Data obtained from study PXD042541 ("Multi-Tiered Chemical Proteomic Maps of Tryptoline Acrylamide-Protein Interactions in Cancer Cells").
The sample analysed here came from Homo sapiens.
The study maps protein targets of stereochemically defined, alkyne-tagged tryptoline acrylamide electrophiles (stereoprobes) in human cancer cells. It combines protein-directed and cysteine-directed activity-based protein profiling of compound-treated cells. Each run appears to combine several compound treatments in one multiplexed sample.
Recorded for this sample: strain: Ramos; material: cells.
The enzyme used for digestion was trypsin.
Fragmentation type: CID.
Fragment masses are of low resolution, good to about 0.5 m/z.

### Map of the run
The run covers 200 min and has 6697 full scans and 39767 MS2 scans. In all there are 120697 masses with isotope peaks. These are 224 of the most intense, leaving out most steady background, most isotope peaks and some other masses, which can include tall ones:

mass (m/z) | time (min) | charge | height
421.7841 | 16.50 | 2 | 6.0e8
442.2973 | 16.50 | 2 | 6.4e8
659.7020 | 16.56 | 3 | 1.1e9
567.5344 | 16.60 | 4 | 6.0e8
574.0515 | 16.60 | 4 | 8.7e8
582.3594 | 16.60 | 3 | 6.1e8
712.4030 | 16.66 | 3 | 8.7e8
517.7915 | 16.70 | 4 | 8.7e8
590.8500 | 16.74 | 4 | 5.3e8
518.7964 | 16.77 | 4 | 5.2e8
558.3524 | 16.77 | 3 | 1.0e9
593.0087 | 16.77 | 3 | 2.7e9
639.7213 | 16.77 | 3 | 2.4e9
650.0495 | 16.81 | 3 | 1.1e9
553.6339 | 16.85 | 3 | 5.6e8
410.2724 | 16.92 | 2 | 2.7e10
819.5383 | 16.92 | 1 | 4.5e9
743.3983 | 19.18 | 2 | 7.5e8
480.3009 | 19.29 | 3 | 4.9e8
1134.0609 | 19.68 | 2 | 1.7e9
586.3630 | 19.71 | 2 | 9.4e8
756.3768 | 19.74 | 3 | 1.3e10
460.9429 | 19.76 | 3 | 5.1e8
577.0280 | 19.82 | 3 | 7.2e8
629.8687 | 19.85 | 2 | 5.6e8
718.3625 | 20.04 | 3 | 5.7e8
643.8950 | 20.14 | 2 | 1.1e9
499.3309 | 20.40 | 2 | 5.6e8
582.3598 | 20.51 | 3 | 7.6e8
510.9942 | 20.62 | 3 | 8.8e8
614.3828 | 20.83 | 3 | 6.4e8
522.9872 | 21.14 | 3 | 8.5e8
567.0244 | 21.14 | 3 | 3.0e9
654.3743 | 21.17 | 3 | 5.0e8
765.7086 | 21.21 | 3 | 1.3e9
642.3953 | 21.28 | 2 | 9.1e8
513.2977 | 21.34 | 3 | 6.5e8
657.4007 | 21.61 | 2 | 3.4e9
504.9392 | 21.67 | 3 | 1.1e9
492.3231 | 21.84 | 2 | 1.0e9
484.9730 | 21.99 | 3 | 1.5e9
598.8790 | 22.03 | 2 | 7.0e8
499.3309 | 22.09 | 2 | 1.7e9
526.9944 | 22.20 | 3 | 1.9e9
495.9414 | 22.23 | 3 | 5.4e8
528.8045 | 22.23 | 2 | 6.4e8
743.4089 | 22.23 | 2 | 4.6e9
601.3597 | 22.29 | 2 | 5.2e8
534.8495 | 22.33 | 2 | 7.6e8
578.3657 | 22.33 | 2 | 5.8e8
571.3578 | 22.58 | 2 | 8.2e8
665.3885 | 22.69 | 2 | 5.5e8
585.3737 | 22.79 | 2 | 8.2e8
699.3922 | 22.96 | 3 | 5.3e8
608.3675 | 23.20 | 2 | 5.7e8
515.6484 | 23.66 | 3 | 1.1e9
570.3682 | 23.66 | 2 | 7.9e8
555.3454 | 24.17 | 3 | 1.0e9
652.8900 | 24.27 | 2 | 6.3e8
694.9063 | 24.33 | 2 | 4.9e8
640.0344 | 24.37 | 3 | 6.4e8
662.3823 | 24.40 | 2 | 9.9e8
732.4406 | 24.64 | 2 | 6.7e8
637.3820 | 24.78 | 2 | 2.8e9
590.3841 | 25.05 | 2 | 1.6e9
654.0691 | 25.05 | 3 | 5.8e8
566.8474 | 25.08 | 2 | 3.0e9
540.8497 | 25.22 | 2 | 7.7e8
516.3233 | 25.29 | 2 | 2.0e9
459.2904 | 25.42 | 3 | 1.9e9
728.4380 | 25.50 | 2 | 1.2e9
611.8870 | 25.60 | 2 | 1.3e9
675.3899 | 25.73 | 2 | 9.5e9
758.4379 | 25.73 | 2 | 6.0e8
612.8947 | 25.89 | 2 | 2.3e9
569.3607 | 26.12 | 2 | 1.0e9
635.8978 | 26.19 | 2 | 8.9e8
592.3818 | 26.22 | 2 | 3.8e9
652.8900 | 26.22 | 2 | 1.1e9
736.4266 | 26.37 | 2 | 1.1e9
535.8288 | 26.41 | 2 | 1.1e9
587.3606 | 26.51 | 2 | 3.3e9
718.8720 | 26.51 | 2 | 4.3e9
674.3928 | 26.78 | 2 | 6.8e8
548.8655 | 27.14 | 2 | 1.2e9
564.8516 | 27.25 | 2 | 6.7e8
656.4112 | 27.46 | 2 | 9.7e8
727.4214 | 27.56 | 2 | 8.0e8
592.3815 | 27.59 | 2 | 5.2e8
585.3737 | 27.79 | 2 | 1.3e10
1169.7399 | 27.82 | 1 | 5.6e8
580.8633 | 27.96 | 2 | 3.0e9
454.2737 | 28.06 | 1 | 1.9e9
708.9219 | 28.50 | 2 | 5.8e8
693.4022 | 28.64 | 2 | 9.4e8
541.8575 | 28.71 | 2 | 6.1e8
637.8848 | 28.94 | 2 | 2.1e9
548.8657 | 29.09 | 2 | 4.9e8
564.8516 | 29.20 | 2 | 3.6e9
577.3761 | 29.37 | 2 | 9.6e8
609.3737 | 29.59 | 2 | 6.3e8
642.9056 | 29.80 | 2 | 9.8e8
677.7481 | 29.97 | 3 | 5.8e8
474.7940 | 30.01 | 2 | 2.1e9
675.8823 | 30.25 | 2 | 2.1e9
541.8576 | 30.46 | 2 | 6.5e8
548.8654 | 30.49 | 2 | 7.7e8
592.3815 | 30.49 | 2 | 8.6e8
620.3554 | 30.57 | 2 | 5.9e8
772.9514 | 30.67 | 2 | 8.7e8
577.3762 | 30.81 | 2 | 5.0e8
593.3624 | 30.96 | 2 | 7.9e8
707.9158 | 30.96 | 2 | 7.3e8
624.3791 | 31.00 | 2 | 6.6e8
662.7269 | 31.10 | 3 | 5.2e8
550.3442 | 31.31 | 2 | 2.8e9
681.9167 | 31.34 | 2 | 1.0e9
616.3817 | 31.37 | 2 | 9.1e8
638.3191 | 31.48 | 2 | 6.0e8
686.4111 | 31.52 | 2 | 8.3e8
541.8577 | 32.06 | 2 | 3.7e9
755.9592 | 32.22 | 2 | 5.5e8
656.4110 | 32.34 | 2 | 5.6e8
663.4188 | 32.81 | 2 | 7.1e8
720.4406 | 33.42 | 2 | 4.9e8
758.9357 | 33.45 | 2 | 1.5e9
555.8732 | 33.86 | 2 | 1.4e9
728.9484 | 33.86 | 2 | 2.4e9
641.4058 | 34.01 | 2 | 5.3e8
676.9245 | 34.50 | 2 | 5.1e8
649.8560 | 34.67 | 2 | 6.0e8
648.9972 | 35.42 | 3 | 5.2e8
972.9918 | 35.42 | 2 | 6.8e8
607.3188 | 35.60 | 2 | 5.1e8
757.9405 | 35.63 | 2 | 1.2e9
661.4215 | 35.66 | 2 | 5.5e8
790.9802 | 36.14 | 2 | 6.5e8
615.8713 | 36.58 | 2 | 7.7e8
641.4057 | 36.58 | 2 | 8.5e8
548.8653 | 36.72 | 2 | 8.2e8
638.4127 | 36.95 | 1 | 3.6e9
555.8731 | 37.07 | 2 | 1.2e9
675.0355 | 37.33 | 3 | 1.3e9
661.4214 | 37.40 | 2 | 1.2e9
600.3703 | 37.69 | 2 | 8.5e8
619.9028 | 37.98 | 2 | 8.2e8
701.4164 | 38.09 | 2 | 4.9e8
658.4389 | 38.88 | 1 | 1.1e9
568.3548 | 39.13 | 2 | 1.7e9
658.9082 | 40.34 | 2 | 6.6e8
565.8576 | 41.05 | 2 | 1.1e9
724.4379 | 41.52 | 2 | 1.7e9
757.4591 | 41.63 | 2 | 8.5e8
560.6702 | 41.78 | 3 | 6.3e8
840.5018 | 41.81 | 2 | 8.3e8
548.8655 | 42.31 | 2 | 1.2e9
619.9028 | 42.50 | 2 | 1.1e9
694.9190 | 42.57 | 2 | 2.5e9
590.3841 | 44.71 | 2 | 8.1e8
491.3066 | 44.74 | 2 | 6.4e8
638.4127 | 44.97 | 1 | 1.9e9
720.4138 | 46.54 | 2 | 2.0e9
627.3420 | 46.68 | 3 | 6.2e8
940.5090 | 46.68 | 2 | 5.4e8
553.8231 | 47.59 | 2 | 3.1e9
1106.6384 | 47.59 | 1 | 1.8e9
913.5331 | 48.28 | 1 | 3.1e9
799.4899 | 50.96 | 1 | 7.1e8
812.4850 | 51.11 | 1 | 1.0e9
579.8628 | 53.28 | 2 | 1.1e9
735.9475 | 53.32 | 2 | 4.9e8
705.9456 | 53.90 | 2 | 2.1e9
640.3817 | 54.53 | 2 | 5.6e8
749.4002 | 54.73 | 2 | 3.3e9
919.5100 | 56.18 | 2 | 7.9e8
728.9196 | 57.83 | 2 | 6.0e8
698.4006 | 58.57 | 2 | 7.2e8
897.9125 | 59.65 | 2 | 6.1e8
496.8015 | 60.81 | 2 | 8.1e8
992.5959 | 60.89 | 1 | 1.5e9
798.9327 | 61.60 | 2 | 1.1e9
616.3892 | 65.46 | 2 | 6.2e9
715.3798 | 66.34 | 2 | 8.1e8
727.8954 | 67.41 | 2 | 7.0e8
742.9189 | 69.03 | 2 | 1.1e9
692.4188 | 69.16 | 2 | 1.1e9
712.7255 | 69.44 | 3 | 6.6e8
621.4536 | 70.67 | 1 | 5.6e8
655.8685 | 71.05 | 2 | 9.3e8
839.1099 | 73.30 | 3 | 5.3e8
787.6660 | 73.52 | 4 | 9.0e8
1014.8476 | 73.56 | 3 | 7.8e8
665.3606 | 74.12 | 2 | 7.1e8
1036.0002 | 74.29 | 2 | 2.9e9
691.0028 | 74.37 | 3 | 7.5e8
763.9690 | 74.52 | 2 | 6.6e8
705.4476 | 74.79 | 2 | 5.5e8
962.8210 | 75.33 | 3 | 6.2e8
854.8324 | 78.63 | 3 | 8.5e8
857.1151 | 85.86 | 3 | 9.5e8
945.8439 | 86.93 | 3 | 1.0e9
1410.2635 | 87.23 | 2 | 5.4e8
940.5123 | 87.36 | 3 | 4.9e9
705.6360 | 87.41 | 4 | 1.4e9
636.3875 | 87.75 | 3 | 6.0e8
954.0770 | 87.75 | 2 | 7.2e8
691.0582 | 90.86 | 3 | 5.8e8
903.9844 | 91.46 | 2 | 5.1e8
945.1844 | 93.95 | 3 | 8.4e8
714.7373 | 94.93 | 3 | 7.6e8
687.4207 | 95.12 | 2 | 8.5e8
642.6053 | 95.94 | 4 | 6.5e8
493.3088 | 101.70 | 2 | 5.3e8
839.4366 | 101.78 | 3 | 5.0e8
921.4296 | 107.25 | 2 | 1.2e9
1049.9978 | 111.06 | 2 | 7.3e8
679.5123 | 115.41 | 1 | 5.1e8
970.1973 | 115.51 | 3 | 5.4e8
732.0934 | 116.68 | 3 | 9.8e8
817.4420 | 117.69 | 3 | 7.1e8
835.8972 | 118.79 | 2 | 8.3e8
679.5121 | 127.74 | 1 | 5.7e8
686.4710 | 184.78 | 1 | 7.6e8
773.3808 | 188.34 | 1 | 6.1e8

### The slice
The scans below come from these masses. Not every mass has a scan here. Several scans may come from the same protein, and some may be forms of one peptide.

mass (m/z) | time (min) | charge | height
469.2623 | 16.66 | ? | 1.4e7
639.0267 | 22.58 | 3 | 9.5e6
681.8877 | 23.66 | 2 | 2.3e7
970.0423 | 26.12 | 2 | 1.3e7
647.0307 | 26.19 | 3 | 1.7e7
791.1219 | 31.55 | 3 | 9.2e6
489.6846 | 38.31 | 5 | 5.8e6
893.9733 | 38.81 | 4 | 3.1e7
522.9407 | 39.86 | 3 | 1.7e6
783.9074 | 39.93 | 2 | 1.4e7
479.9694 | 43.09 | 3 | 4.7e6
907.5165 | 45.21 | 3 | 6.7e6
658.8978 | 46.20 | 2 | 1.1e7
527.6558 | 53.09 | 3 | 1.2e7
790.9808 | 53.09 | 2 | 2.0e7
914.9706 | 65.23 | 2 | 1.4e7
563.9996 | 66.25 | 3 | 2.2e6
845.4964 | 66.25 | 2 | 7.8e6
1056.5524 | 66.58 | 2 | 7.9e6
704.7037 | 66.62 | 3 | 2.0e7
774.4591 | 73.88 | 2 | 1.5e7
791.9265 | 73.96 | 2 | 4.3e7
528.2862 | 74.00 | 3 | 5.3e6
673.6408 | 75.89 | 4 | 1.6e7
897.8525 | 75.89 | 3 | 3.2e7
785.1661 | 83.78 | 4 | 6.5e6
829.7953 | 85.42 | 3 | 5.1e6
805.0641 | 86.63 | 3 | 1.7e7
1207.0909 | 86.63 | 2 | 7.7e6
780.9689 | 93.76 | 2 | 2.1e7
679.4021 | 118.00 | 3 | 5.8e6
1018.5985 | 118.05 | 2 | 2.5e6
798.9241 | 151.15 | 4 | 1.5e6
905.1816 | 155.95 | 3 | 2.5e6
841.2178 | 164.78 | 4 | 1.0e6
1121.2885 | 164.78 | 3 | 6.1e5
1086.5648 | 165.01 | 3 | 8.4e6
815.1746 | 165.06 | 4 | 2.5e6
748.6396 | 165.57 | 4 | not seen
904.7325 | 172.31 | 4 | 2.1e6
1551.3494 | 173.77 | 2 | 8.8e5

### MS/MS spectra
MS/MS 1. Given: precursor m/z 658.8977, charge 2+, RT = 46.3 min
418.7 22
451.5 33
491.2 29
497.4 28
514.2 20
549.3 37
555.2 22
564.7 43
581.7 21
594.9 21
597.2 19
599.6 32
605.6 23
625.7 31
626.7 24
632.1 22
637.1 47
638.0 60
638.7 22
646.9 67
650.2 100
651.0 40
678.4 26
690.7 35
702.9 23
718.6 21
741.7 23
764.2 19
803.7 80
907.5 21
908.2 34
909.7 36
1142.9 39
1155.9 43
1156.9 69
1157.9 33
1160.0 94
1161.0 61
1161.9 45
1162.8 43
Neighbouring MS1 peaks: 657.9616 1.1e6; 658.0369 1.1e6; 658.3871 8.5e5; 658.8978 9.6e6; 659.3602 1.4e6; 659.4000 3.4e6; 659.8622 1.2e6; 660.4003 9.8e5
Fragment assignments: parent-H2O++ (650.2); b5 (803.7); b8 (1142.9); b4 (690.7); y4-NH3 (497.4); y6 (741.7)
Match: (tmtpro)-TAVNLPLER
Conf.: 0.95

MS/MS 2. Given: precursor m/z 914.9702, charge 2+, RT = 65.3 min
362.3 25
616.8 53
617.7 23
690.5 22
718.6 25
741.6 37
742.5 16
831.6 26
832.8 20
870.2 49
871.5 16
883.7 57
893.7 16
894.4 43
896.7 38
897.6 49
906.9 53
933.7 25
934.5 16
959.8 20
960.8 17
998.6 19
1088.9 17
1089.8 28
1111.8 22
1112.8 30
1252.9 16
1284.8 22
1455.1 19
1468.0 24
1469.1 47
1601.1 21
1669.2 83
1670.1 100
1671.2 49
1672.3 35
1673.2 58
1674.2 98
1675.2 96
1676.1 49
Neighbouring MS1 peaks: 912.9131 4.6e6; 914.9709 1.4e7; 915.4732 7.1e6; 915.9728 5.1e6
Fragment assignments: y5 (741.6); b5 (831.6); b1 (362.3); b4 (718.6); y11 (1468.0); a4 (690.5); y8 (1111.8); b6 (959.8); y7 (998.6); b7 (1088.9); y5 iso1 (742.5)
Match: (tmtpro)-GPC(cam)VLQEYQQFR
Conf.: 0.90

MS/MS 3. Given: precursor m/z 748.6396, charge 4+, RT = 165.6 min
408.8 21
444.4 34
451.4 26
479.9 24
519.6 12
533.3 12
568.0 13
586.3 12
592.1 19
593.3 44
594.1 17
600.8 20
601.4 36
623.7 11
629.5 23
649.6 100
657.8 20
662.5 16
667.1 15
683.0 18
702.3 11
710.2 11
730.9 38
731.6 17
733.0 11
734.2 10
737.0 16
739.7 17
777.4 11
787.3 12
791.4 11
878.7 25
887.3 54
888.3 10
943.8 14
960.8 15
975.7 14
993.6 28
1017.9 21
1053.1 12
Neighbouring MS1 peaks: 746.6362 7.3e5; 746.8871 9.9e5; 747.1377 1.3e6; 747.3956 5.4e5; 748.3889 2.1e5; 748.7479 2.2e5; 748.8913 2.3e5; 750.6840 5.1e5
Fragment assignments: b15++ (887.3); b12++ (730.9); y8 (993.6); y17++ (1017.9); y5 (662.5); y16++ (960.8); b16++ (943.8); y4 (533.3); y18++ (1053.1); y6 (791.4); y12++ (710.2)
Match: (tmtpro)-LVQGGGAANLQFIQALLDSEEENDR
Conf.: 0.90

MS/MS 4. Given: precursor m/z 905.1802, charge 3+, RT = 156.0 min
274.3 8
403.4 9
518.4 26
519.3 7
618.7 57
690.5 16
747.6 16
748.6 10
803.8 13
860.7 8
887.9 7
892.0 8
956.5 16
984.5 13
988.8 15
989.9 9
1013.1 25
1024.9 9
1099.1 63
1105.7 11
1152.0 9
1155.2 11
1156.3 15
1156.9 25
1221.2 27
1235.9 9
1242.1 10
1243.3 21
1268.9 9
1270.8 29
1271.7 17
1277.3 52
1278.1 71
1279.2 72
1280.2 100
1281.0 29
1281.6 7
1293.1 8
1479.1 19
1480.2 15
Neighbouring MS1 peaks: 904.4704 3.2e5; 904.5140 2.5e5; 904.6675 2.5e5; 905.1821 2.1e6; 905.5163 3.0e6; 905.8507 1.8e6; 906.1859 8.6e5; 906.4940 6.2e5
Fragment assignments: b14++ (1099.1); b3 or y8++ (618.7); y4 (518.4); b10 (1479.1); b11++ (956.5); b4 (747.6); y6 (690.5); b10 iso1 (1480.2); b6 (988.8); b15++ (1156.3); y14++ (984.5); b4 iso1 (748.6); y8 (1235.9); y3 (403.4); b7 (1152.0); b6 iso1 (989.9); b5 (860.7); y2 (274.3); y4 iso1 (519.3)
Match: (tmtpro)-TVLELQYVLDK(tmtpro)LGDDEVR
Conf.: 0.99

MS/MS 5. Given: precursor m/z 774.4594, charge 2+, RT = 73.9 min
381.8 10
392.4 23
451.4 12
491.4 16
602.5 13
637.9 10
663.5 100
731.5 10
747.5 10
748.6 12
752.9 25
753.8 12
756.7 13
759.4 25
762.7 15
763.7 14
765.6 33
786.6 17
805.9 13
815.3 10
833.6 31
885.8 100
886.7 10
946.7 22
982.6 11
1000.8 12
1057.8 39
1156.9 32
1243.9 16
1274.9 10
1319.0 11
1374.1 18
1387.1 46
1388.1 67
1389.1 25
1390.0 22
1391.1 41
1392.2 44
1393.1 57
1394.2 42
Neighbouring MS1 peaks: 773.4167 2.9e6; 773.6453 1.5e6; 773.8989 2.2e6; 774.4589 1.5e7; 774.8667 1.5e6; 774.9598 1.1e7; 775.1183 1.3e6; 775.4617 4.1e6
Fragment assignments: b4 (663.5); y8 (885.8); y10 (1057.8); parent-H2O++ (765.6); y11 (1156.9); b6 (833.6); b1 (392.4); b7 (946.7); b11 (1374.1); y7 (786.6); b2 (491.4); b5 (762.7); y5 (602.5); y9 (1000.8); y9-H2O (982.6); y8 iso1 (886.7); b10 (1274.9)
Match: (tmtpro)-SVGDVALSQIVR
Conf.: 0.99

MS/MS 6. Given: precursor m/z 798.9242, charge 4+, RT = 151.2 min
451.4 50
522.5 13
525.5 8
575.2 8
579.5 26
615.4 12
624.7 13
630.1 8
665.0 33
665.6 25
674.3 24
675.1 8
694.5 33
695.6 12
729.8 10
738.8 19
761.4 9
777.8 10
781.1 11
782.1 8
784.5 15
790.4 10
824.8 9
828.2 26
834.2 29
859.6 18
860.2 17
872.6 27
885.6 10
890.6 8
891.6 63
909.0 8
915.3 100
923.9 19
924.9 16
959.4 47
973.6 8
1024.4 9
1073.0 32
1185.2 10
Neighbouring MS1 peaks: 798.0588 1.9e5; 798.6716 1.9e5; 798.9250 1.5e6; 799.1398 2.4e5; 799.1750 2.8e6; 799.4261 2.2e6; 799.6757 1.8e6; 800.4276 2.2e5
Fragment assignments: y1 (451.4); b14++ (959.4); y4 (694.5); b16++ (1073.0); b5-H2O (872.6); y3 (579.5); b13++ or y14++ (923.9); y11++ or b10++ (738.8); y13++ or b12++ (859.6); b8++ (624.7); y2 (522.5); y4 iso1 (695.6); y16++ (1024.4); b5 (890.6); y15++ (973.6); y8++ (575.2); y7++ (525.5); y9-H2O++ (630.1)
Match: (tmtpro)-ELETLQQTVEELQAQVHSMDGAK(tmtpro)
Conf.: 0.99

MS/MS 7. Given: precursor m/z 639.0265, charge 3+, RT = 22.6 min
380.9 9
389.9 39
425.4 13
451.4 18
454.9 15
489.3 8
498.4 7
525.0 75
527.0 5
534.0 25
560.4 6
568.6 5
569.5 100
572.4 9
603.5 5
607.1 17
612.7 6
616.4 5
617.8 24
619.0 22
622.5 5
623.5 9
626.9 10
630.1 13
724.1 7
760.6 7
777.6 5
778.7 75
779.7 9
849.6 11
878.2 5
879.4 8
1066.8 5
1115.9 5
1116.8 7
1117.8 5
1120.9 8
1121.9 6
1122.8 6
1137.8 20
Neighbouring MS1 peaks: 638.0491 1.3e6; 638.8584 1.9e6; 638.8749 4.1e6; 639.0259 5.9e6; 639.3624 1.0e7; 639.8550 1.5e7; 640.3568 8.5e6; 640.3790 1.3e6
Fragment assignments: b10++ (569.5); b9-H2O++ (525.0); y4 (778.7); y4++ (389.9); b9++ (534.0); b11++ (617.8); b10 (1137.8); y1 (451.4); b7++ (454.9); y5++ (425.4); y5 (849.6); y4 iso1 (779.7); y4-H2O (760.6); b13-H2O++ (724.1); b8++ (498.4); b10-H2O++ (560.4); b9 (1066.8)
Match: (tmtpro)-SSASTAVSAAPTEK(tmtpro)
Conf.: 0.60

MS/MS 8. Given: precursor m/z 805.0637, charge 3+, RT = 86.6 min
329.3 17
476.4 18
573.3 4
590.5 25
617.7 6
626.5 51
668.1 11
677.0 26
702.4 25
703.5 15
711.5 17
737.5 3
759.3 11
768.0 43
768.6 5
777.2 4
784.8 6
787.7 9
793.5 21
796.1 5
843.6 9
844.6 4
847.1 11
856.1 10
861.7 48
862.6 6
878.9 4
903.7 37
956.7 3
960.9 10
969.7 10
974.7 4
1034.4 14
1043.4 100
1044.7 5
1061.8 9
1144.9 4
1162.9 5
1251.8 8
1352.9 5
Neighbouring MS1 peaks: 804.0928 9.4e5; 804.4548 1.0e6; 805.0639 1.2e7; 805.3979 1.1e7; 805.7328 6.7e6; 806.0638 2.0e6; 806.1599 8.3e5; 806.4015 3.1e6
Fragment assignments: b17++ (1043.4); b9++ (626.5); y8 (861.7); b12-H2O++ (768.0); b15-H2O++ (903.7); b10++ (677.0); y5 (590.5); y4 (476.4); b11-H2O++ (711.5); y3 (329.3); y6 (703.5); b17-H2O++ (1034.4); b14-H2O++ (847.1); b10-H2O++ (668.1); b14++ (856.1); b16-H2O++ (960.9); b16++ (969.7); y10 (1061.8); y8-H2O (843.6); b9 (1251.8); y8 iso1 (862.6); y11 (1162.9); b10 (1352.9); y10-NH3 (1044.7); y9 (974.7); b12++ (777.2); b4 (737.5); y9-H2O (956.7)
Match: (tmtpro)-C(cam)QGSGDDNLTSLGTLNFPGR
Conf.: 0.90

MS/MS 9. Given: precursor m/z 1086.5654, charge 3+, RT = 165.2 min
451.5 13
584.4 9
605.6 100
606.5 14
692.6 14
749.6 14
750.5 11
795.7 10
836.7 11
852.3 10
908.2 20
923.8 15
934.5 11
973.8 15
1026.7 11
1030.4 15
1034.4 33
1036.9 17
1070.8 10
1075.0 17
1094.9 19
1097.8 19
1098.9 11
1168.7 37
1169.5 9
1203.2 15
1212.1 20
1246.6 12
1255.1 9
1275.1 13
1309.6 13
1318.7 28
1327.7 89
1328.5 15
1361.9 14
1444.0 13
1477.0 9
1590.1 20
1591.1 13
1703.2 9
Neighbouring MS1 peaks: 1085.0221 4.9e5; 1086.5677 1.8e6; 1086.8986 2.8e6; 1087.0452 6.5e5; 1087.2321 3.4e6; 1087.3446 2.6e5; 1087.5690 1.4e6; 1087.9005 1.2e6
Fragment assignments: y3 (605.6); b16++ (1094.9); b15++ (1030.4); b14++ (973.8); y7 (923.8); y4 (692.6); y3 iso1 (606.5); b9 (1361.9); y5 (749.6); y1 (451.5); b6 (1026.7); y6 (836.7); b12++ (852.3); y8 (1070.8); b11++ (795.7)
Match: (tmtpro)-LYTTDQSTFDILQDLEFSSGSPGK(tmtpro)
Conf.: 0.99

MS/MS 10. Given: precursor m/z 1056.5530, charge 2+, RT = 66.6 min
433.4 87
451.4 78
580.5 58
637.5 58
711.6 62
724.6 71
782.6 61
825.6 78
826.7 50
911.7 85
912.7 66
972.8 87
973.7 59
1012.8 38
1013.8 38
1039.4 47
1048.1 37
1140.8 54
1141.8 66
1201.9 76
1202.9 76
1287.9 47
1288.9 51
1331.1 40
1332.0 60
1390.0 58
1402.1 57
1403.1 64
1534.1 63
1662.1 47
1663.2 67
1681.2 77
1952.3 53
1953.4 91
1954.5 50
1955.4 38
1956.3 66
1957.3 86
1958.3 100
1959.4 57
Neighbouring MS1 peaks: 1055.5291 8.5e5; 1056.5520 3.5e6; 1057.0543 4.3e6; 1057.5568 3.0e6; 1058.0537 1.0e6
Fragment assignments: b1 (433.4); y6 (972.8); b5 (911.7); y5 (825.6); y1 (451.4); y8 (1201.9); y4 (724.6); b3 (711.6); b4 (782.6); y6 iso1 (973.7); y3 (637.5); y2 or b2 (580.5); y10 (1402.1); b7 (1140.8); y5 iso1 (826.7); b8 (1287.9); b12 (1662.1); y9 (1331.1); b6 (1012.8)
Match: (tmtpro)-QFMAETQFTSGEK(tmtpro)
Conf.: 0.99

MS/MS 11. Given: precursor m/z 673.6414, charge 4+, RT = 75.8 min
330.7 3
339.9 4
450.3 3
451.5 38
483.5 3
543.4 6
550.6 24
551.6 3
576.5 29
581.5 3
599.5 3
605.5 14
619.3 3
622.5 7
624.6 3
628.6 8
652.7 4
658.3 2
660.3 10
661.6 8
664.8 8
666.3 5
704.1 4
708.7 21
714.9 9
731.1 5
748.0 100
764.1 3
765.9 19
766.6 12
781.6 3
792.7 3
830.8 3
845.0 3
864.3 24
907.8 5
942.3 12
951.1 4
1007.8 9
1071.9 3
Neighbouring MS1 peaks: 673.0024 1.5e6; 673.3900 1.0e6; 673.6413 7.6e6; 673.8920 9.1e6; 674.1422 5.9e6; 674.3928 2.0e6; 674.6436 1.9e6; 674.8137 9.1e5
Fragment assignments: y1 (451.5); b10++ (864.3); y2 (550.6); b7++ (708.7); b8++ (765.9); b12-H2O++ (942.3); y3-H2O (660.3); b13++ (1007.8); y3-NH3 (661.6); b11++ (907.8); b12++ (951.1); y3++ (339.9); y8++ (581.5); b4 (781.6); y2 iso1 (551.6); b14++ (1071.9)
Match: (tmtpro)-DVYVDSK(tmtpro)DPVSSLQVK(tmtpro)
Conf.: 0.99

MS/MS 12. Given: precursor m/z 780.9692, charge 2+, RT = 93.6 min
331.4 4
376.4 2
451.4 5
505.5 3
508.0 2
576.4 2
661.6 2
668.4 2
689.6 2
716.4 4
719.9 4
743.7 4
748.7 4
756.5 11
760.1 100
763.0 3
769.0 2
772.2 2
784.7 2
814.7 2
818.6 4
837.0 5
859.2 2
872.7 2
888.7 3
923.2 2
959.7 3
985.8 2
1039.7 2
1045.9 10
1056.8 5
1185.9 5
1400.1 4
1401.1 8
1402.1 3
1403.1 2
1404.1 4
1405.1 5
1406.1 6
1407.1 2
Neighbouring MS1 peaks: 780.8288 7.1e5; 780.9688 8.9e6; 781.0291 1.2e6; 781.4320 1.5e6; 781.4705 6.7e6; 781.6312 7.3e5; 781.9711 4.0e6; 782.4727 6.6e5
Fragment assignments: y9 (1056.8); y10 (1185.9); y6 (743.7); b5 (818.6); b2 (505.5); a4 (661.6); b4 (689.6); b3 (576.4); b1 (376.4); y7 (872.7); y9-NH3 (1039.7); y8 (985.8)
Match: (tmtpro)-AEALETLQIIR
Conf.: 0.75
Runners-up: (tmtpro)-ASLLERQQRR, probability 0.15
Different peptides fit this precursor.

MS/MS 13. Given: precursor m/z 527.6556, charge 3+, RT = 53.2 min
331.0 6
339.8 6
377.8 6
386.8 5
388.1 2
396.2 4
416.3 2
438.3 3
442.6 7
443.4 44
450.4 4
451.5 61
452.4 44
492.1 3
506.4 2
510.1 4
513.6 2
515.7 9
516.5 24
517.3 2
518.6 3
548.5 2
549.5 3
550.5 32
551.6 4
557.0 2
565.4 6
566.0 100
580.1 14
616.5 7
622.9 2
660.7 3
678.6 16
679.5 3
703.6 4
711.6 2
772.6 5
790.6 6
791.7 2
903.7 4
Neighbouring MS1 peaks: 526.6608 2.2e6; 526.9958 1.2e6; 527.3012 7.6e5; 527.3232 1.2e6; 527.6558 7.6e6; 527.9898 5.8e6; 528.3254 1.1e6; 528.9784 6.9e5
Relative to scan 11, the neutral mass is about 1110.59 Da lighter. The peaks in common include scan 11's y1 and y2. Moved by the same mass, divided by the ion's charge: that scan's b14++ to 516.5 (b7++ here).
Fragment assignments: b8++ (566.0); y1 (451.5); b6-H2O++ (443.4); y2 (550.5); b7++ (516.5); y3 (678.6); b3 (616.5); b5 (790.6); y2 iso1 (551.6); b4 (703.6); b6 (903.7); y3 iso1 (679.5); y4 (791.7)
Match: (tmtpro)-DPVSSLQVK(tmtpro)
Conf.: 0.99

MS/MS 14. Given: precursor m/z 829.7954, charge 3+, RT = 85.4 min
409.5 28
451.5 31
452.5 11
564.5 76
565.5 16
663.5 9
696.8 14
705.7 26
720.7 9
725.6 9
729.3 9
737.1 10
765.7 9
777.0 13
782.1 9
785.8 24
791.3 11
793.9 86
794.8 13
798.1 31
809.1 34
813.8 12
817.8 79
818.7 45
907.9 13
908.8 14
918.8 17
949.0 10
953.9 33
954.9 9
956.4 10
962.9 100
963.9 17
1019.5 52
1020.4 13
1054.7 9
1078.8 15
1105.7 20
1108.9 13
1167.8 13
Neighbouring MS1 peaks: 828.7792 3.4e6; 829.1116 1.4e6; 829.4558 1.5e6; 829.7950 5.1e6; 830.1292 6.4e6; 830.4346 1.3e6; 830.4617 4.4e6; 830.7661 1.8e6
Fragment assignments: b14++ (962.9); y5 (817.8); y2 (564.5); b15++ (1019.5); y5 iso1 (818.7); b14-H2O++ (953.9); y1 (451.5); y5++ (409.5); b9++ (705.7); b10++ (785.8); y6 (918.8); y2 iso1 (565.5); y7 (1078.8); b9-H2O++ (696.8); b7 (1167.8); y11++ (791.3); y1 iso1 (452.5); b3 (663.5); b6 (1054.7); y11-H2O++ (782.1); y4 (720.7)
Match: TEK(tmtpro)EDFIELC(cam)TPGVIK(tmtpro)
Conf.: 0.99

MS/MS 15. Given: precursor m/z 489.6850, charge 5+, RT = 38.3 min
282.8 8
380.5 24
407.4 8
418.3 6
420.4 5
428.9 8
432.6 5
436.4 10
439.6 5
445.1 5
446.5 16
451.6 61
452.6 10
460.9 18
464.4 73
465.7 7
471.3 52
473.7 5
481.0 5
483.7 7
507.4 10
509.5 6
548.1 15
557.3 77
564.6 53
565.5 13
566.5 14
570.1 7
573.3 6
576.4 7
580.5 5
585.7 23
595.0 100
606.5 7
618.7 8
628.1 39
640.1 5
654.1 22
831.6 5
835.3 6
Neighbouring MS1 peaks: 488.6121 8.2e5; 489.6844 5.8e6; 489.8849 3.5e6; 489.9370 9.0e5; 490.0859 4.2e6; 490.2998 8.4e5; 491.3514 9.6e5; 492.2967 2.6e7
Fragment assignments: b14+++ (595.0); b13+++ (557.3); y1 (451.6); y2 (564.6); b15+++ (628.1); y8+++ (380.5); b8++ (585.7); b9++ (654.1); y2 iso1 (565.5); b9+++ (436.4); y1 iso1 (452.6); b5++ (428.9); y2++ (282.8); b3 (606.5); b1 (420.4)
Match: (tmtpro)-DGELHIAEHPAGHLVLK(tmtpro)
Conf.: 0.98

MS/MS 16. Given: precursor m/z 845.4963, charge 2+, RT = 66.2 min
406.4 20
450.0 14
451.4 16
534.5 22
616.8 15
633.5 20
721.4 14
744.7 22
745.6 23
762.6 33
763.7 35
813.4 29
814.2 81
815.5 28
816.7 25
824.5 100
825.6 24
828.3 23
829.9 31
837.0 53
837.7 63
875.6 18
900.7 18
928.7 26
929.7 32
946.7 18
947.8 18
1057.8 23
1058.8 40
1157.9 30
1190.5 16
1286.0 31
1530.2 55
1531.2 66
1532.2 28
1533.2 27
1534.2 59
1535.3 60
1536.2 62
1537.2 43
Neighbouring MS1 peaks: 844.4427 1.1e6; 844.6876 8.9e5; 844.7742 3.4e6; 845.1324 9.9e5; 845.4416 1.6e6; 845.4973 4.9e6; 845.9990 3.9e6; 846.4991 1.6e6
Fragment assignments: b4 (762.6); y8 (815.5); y9 (928.7); b4-NH3 (745.6); y10 (1057.8); b2 (534.5); y7 or b4-H2O (744.7); b3 (633.5); b1 (406.4); b5 (875.6); b6 (946.7)
Match: (tmtpro)-TQVELATGQLGLR
Conf.: 0.99

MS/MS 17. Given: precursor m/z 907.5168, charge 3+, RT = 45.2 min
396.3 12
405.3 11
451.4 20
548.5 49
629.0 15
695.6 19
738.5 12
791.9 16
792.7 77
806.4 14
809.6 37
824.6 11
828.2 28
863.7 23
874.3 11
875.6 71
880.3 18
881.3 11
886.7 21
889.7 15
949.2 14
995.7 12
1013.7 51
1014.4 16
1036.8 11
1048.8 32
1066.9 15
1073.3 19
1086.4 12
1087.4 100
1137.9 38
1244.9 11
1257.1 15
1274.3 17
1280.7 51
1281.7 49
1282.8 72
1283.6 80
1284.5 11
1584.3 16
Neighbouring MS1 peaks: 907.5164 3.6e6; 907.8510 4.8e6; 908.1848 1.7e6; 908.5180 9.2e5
Fragment assignments: b16++ (1087.4); y8++ (792.7); b15++ (1013.7); y2 (548.5); b10 (1137.9); b6 (809.6); y9++ (828.2); y10++ (863.7); y1 (451.4); y3 (695.6); y8 (1584.3); y5++ (629.0); b9 (1066.9); y5 (1257.1); b14++ (949.2); y15++ (1086.4); b8 (995.7); b5 (738.5); y4 (824.6)
Match: (tmtpro)-SSASTAVSAAPTEK(tmtpro)EFPK(tmtpro)
Conf.: 0.99

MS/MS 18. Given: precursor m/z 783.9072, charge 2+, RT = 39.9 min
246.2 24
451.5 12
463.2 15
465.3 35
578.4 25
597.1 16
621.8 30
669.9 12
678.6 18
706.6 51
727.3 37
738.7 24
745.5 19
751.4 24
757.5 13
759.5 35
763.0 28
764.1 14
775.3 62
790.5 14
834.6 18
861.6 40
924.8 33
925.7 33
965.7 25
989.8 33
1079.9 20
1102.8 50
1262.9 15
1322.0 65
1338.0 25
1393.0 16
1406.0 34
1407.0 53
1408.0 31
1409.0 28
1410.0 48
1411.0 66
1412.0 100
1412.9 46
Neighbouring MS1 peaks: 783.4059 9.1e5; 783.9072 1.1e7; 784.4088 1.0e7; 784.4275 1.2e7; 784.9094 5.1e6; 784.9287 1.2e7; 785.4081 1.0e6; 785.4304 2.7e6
Fragment assignments: b9 (1322.0); parent-H2O++ (775.3); b3 (706.6); y10 (1102.8); y8 (861.6); b1 (465.3); b4-H2O (759.5); y9 (989.8); b2 (578.4); b6 (965.7); y2 (246.2); b7 (1079.9); a3 (678.6); b5 (834.6); b10 (1393.0); y7 (790.5)
Match: (tmtpro)-C(cam)LQAGMNLEAR
Conf.: 0.99

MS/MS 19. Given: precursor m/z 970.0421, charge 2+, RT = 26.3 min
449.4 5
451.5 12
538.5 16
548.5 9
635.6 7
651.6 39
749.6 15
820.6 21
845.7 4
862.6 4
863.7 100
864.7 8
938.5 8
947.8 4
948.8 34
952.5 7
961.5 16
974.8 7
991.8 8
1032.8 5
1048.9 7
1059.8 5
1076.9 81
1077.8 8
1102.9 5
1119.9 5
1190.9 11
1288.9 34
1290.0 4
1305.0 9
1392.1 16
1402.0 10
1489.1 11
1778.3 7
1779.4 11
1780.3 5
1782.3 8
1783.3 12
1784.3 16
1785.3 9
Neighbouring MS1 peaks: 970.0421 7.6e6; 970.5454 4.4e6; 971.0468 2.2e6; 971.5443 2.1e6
Fragment assignments: y5 (863.7); b8 (1076.9); y3 (651.6); b10 (1288.9); b7 (948.8); b6 (820.6); parent-H2O++ (961.5); y2 (538.5); y10 (1392.1); b5 (749.6); y1 (451.5); y8 (1190.9); b12 (1489.1); b11 (1402.0); y9 (1305.0); b3 (548.5); y5 iso1 (864.7); y6 (991.8); b8 iso1 (1077.8); b4 (635.6); y6-NH3 (974.8); a8 (1048.9); y7 (1119.9); b2 (449.4); y7-NH3 (1102.9); b8-NH3 (1059.8); b10 iso1 (1290.0); y5-H2O (845.7)
Match: (tmtpro)-GSVSNAQQPDLSK(tmtpro)
Conf.: 0.99

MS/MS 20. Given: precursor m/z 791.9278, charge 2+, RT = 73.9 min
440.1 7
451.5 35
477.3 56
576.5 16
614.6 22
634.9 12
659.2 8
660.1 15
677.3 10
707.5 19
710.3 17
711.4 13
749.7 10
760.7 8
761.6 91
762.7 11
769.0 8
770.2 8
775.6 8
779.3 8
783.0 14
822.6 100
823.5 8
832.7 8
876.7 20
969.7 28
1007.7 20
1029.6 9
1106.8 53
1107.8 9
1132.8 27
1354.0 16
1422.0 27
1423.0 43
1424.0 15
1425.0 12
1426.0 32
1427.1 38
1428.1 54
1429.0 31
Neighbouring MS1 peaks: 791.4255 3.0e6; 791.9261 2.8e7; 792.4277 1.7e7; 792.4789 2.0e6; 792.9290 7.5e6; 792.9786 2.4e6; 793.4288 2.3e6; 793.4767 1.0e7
Fragment assignments: b5 (822.6); y3 (761.6); b2 (477.3); y6 (1106.8); y1 (451.5); b6 (969.7); b7 (1132.8); y2 (614.6); y4 (876.7); y5 (1007.7); b4 (707.5); b3 (576.5); parent-H2O++ (783.0); y3 iso1 (762.7); y6 iso1 (1107.8); b5 iso1 (823.5)
Match: (tmtpro)-GDVMDFYK(tmtpro)
Conf.: 0.99

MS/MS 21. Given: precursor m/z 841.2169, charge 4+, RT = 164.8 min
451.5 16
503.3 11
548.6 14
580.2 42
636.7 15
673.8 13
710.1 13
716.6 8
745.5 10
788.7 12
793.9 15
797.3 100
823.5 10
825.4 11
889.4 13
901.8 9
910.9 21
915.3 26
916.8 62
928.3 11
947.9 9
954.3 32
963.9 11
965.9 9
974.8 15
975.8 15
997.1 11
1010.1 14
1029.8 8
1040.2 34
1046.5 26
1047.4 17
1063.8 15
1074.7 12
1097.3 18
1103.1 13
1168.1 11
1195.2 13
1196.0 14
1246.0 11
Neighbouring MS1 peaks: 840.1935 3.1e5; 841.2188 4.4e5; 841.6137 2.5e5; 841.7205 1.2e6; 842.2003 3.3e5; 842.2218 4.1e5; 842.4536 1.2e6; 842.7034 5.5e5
Fragment assignments: y15++ (1046.5); b11++ (793.9); y12++ (889.4); b4 (788.7); y4 or a2 (503.3); y6 (745.5); y20+++ or b5 (901.8)
Match: (tmtpro)-LLEQLQEIGQEK(tmtpro)EQLTQELQEAR
Conf.: 0.90

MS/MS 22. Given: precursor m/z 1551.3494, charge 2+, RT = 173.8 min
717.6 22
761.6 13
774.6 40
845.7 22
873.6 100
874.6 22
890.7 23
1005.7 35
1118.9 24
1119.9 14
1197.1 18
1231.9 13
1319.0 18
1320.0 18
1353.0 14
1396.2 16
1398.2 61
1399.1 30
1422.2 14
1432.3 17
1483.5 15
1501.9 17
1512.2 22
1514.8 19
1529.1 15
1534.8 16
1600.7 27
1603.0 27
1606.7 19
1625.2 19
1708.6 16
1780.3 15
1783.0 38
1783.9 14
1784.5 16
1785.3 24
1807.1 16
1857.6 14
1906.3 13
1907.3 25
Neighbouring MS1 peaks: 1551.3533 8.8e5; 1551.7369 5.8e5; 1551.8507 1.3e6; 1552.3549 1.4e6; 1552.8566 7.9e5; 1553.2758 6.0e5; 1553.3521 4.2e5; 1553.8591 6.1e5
Fragment assignments: b6 (873.6); b5 (774.6); y5 (1005.7); y6 (1118.9); y4 (890.7); a6 or y11++ (845.7); b4 (717.6); b6 iso1 (874.6); y8 (1319.0); b9 (1197.1); y8 iso1 (1320.0); y6 iso1 (1119.9); y13 (1906.3); y3 (761.6); y7 (1231.9)
Match: (tmtpro)-QGLNGVPILSEEELSLLDEFYK(tmtpro)
Conf.: 0.99

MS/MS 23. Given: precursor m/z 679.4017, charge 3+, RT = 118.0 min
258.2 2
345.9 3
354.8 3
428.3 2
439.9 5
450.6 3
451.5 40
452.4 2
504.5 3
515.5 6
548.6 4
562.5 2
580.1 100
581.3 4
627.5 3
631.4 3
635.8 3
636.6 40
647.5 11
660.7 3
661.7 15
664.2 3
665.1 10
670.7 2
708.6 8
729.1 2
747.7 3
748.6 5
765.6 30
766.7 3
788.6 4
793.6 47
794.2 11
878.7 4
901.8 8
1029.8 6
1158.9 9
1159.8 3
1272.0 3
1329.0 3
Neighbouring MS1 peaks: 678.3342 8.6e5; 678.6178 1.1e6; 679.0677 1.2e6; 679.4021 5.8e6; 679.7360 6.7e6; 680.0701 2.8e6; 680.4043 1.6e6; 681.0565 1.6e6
Fragment assignments: b7++ (580.1); b11++ (793.6); b8++ (636.6); y1 (451.5); y4 (765.6); b9++ (665.1); b7 (1158.9); y3 (708.6); b5 (901.8); b6++ (515.5); b6 (1029.8); y5++ (439.9); y4-NH3 (748.6); y5 (878.7); b4 (788.6); b3 (660.7); b9 (1329.0); b8 (1272.0); b8-H2O++ (627.5); y4-H2O (747.7); y4 iso1 (766.7); b7 iso1 (1159.8); y6++ (504.5); y2-H2O (562.5); y1 iso1 (452.4); b10++ (729.1)
Match: (tmtpro)-LLEQLQEIGQEK(tmtpro)
Conf.: 0.99

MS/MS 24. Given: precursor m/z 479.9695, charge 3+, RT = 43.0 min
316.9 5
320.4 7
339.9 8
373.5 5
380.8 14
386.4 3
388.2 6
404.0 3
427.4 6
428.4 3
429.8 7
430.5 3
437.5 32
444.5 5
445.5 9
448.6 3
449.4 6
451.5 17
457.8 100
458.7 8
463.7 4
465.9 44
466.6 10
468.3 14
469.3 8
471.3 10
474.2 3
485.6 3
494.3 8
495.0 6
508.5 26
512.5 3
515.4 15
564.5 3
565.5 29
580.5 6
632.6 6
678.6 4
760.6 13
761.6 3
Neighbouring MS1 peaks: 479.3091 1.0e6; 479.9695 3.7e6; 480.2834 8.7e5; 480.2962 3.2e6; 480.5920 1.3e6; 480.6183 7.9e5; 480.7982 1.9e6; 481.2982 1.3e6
Fragment assignments: b6++ (465.9); b5++ (437.5); y3 (565.5); y2 (508.5); y1 (451.5); b2-H2O (515.4); b4++ (380.8); b4 (760.6); y4++ (339.9); b3 (632.6); y4 (678.6); y5++ (404.0); b4 iso1 (761.6)
Match: (tmtpro)-EVVQLGGK(tmtpro)
Conf.: 0.98

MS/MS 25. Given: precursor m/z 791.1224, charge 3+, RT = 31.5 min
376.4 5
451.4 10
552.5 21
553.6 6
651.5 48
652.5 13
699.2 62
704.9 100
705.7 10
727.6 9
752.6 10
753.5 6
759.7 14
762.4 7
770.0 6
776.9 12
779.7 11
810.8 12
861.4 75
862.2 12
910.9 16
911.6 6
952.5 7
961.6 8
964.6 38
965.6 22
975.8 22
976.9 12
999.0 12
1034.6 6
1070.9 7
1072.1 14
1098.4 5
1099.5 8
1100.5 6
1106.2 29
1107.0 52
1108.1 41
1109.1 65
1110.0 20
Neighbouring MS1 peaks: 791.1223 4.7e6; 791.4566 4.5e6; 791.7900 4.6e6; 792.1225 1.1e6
Fragment assignments: y7++ (704.9); y10++ or b10++ (861.4); b7++ (699.2); b3 or y3 (651.5); b6 (964.6); b6 iso1 (965.6); y6 (975.8); y2 (552.5); b11++ (910.9); y6 iso1 (976.9); y9++ (810.8); y12++ (999.0); y4 (779.7); b4 (752.6); y1 (451.4); y8++ (762.4); y2 iso1 (553.6); b4 iso1 (753.5); b1 (376.4)
Match: (tmtpro)-AC(cam)DTPDK(tmtpro)PVQVTK(tmtpro)
Conf.: 0.99

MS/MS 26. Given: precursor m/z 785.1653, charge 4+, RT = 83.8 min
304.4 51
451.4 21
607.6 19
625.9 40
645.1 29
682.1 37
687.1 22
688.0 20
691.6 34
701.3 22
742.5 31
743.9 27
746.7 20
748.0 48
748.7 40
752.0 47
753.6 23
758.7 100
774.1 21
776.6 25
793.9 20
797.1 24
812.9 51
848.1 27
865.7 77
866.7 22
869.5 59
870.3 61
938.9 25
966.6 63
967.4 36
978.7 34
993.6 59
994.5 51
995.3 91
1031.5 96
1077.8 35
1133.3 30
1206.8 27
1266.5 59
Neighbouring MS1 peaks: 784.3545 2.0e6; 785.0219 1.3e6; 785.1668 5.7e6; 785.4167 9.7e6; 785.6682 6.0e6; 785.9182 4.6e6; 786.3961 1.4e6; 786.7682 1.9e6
Fragment assignments: y16++ (1031.5); b5 (865.7); y15++ (966.6); b21++ (1266.5); y13++ (869.5); y2++ (304.4); y12++ (812.9); y11++ (748.0); b7 (1077.8); y10++ (691.6); b6 (978.7); y15+++ (645.1); b8 (1206.8); y4-NH3 (776.6); y19+++ (797.1); b10++ (701.3); b5 iso1 (866.7); y4 (793.9); y2 (607.6)
Match: (tmtpro)-GSWDDLVEGHNELSVSTLTADK(tmtpro)R
Conf.: 0.99

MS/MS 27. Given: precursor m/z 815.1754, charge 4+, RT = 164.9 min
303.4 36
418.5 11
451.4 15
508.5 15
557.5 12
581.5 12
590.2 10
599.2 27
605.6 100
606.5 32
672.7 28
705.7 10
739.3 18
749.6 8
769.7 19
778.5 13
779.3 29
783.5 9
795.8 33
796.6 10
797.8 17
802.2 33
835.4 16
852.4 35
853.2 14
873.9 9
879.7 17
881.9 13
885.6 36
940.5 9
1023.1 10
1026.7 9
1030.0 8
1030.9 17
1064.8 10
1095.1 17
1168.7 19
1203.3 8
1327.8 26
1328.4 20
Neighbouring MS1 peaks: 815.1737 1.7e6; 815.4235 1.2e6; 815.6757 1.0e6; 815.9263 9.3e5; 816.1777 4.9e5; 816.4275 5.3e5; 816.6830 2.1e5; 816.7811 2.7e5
Same neutral mass as scan 9, in a different charge state and at about the same time. Shared peaks include scan 9's b6, b11++, b12++, b15++, y1, y3 and y5.
Fragment assignments: y3 (605.6); y3++ (303.4); b12++ (852.4); b11++ (795.8); y3 iso1 (606.5); y12-H2O++ (769.7); y13++ (835.4); y1 (451.4); y2 (508.5); y12++ (778.5); b2 (581.5); b1 (418.5); b6 (1026.7); b4 (783.5); b15++ (1030.0); y5 (749.6)
Match: (tmtpro)-LYTTDQSTFDILQDLEFSSGSPGK(tmtpro)
Conf.: 0.90

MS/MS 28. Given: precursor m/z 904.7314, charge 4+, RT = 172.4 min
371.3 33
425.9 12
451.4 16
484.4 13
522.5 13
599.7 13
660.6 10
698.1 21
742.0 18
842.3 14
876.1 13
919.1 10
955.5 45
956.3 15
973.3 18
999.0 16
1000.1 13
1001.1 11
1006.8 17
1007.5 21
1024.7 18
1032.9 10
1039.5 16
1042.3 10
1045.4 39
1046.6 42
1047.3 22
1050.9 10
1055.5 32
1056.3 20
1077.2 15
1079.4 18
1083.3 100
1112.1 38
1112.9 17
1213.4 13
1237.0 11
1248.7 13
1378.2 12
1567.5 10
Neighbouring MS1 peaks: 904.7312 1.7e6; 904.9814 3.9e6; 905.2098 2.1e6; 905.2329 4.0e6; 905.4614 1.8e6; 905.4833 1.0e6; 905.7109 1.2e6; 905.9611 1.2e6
Fragment assignments: b11++ (955.5); y3 (371.3); b13++ (1055.5); y12++ (698.1); b12++ (999.0); b9++ (842.3); y4 (484.4); b2++ (425.9); b5 (1237.0)
Match: (tmtpro)-LK(tmtpro)PEC(cam)STEELLSILSDAEEYTDLPVR
Conf.: 0.90

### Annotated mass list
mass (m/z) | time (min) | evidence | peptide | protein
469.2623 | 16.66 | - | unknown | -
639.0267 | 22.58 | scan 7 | (tmtpro)-SSASTAVSAAPTEK(tmtpro) (uncertain) | NR3C1, if the peptide is right
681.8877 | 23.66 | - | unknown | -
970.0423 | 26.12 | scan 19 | (tmtpro)-GSVSNAQQPDLSK(tmtpro) | NR3C1
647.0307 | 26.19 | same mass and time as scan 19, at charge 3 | (tmtpro)-GSVSNAQQPDLSK(tmtpro) | NR3C1
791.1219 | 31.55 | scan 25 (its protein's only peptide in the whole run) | (tmtpro)-AC(cam)DTPDK(tmtpro)PVQVTK(tmtpro) | ADAT1 (rests on one peptide)
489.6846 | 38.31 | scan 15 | (tmtpro)-DGELHIAEHPAGHLVLK(tmtpro) | PUM3
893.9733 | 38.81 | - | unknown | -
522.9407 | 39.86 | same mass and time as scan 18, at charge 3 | (tmtpro)-C(cam)LQAGMNLEAR | NR3C1
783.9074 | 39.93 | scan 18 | (tmtpro)-C(cam)LQAGMNLEAR | NR3C1
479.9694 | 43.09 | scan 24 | (tmtpro)-EVVQLGGK(tmtpro) | NEIL1
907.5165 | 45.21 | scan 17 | (tmtpro)-SSASTAVSAAPTEK(tmtpro)EFPK(tmtpro) | NR3C1
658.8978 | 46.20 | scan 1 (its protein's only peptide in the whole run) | (tmtpro)-TAVNLPLER | CDC25B (rests on one peptide)
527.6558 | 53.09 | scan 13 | (tmtpro)-DPVSSLQVK(tmtpro) | NDUFAF4
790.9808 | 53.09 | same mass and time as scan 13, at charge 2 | (tmtpro)-DPVSSLQVK(tmtpro) | NDUFAF4
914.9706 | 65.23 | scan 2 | (tmtpro)-GPC(cam)VLQEYQQFR | NEIL1
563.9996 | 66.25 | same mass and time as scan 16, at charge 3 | (tmtpro)-TQVELATGQLGLR | DCAF11
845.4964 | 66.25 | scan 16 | (tmtpro)-TQVELATGQLGLR | DCAF11
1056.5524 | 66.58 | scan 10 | (tmtpro)-QFMAETQFTSGEK(tmtpro) | CAPRIN1
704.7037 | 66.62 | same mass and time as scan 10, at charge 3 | (tmtpro)-QFMAETQFTSGEK(tmtpro) | CAPRIN1
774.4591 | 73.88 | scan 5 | (tmtpro)-SVGDVALSQIVR | ASCC3
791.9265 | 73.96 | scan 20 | (tmtpro)-GDVMDFYK(tmtpro) | NR3C1
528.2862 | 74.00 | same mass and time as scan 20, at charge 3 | (tmtpro)-GDVMDFYK(tmtpro) | NR3C1
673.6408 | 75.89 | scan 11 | (tmtpro)-DVYVDSK(tmtpro)DPVSSLQVK(tmtpro) | NDUFAF4
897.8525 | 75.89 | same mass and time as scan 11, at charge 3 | (tmtpro)-DVYVDSK(tmtpro)DPVSSLQVK(tmtpro) | NDUFAF4
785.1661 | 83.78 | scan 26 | (tmtpro)-GSWDDLVEGHNELSVSTLTADK(tmtpro)R | ASCC3
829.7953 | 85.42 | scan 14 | TEK(tmtpro)EDFIELC(cam)TPGVIK(tmtpro) | NR3C1
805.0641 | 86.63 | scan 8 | (tmtpro)-C(cam)QGSGDDNLTSLGTLNFPGR | NR3C1
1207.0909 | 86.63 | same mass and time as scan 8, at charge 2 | (tmtpro)-C(cam)QGSGDDNLTSLGTLNFPGR | NR3C1
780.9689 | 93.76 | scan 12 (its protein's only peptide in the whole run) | (tmtpro)-AEALETLQIIR (uncertain) | RAD51C, if the peptide is right (rests on one peptide)
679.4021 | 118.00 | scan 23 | (tmtpro)-LLEQLQEIGQEK(tmtpro) | GRIPAP1
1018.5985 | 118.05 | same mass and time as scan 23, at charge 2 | (tmtpro)-LLEQLQEIGQEK(tmtpro) | GRIPAP1
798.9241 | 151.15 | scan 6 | (tmtpro)-ELETLQQTVEELQAQVHSMDGAK(tmtpro) | GRIPAP1
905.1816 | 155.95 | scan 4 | (tmtpro)-TVLELQYVLDK(tmtpro)LGDDEVR | CAPRIN1
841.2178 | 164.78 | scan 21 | (tmtpro)-LLEQLQEIGQEK(tmtpro)EQLTQELQEAR | GRIPAP1
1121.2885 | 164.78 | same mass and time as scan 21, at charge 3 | (tmtpro)-LLEQLQEIGQEK(tmtpro)EQLTQELQEAR | GRIPAP1
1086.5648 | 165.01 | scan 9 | (tmtpro)-LYTTDQSTFDILQDLEFSSGSPGK(tmtpro) | NR3C1
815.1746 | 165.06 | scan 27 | (tmtpro)-LYTTDQSTFDILQDLEFSSGSPGK(tmtpro) | NR3C1
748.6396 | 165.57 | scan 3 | (tmtpro)-LVQGGGAANLQFIQALLDSEEENDR | DCAF11
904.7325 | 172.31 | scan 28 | (tmtpro)-LK(tmtpro)PEC(cam)STEELLSILSDAEEYTDLPVR | ASCC3
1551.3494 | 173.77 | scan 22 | (tmtpro)-QGLNGVPILSEEELSLLDEFYK(tmtpro) | CAPRIN1

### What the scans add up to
- Scans 2 and 24: 2 peptides of Endonuclease 8-like 1 (NEIL1, Q96FI4). These scans cover residues 134-145 and 235-242 of its 390 residues.
- Scans 3 and 16: 2 peptides of DDB1- and CUL4-associated factor 11 (DCAF11, Q8TEB1). These scans cover residues 57-81 and 111-123 of its 546 residues.
- Scans 4, 10 and 22: 3 peptides of Caprin-1 (CAPRIN1, Q14444). These scans cover residues 148-165, 170-191 and 298-310 of its 709 residues.
- Scans 5, 26 and 28: 3 peptides of Activating signal cointegrator 1 complex subunit 3 (ASCC3, Q8N3C0). These scans cover residues 595-606, 1836-1861 and 2044-2066 of its 2202 residues.
- Scans 6, 21 and 23: 3 peptides of GRIP1-associated protein 1 (GRIPAP1, Q4V328). These scans cover residues 401-423 and 500-522 of its 841 residues.
- Scans 8, 9, 14, 17, 18, 19, 20 and 27: 7 peptides of Glucocorticoid receptor (NR3C1, P04150). These scans cover residues 24-31, 68-80, 141-158, 183-206, 278-293, 367-386 and 481-491 of its 777 residues. Scan 7 may belong here too.
- Scans 11 and 13: 2 peptides of NADH dehydrogenase [ubiquinone] 1 alpha subcomplex assembly factor 4 (NDUFAF4, Q9P032). These scans cover residues 67-82 of its 175 residues.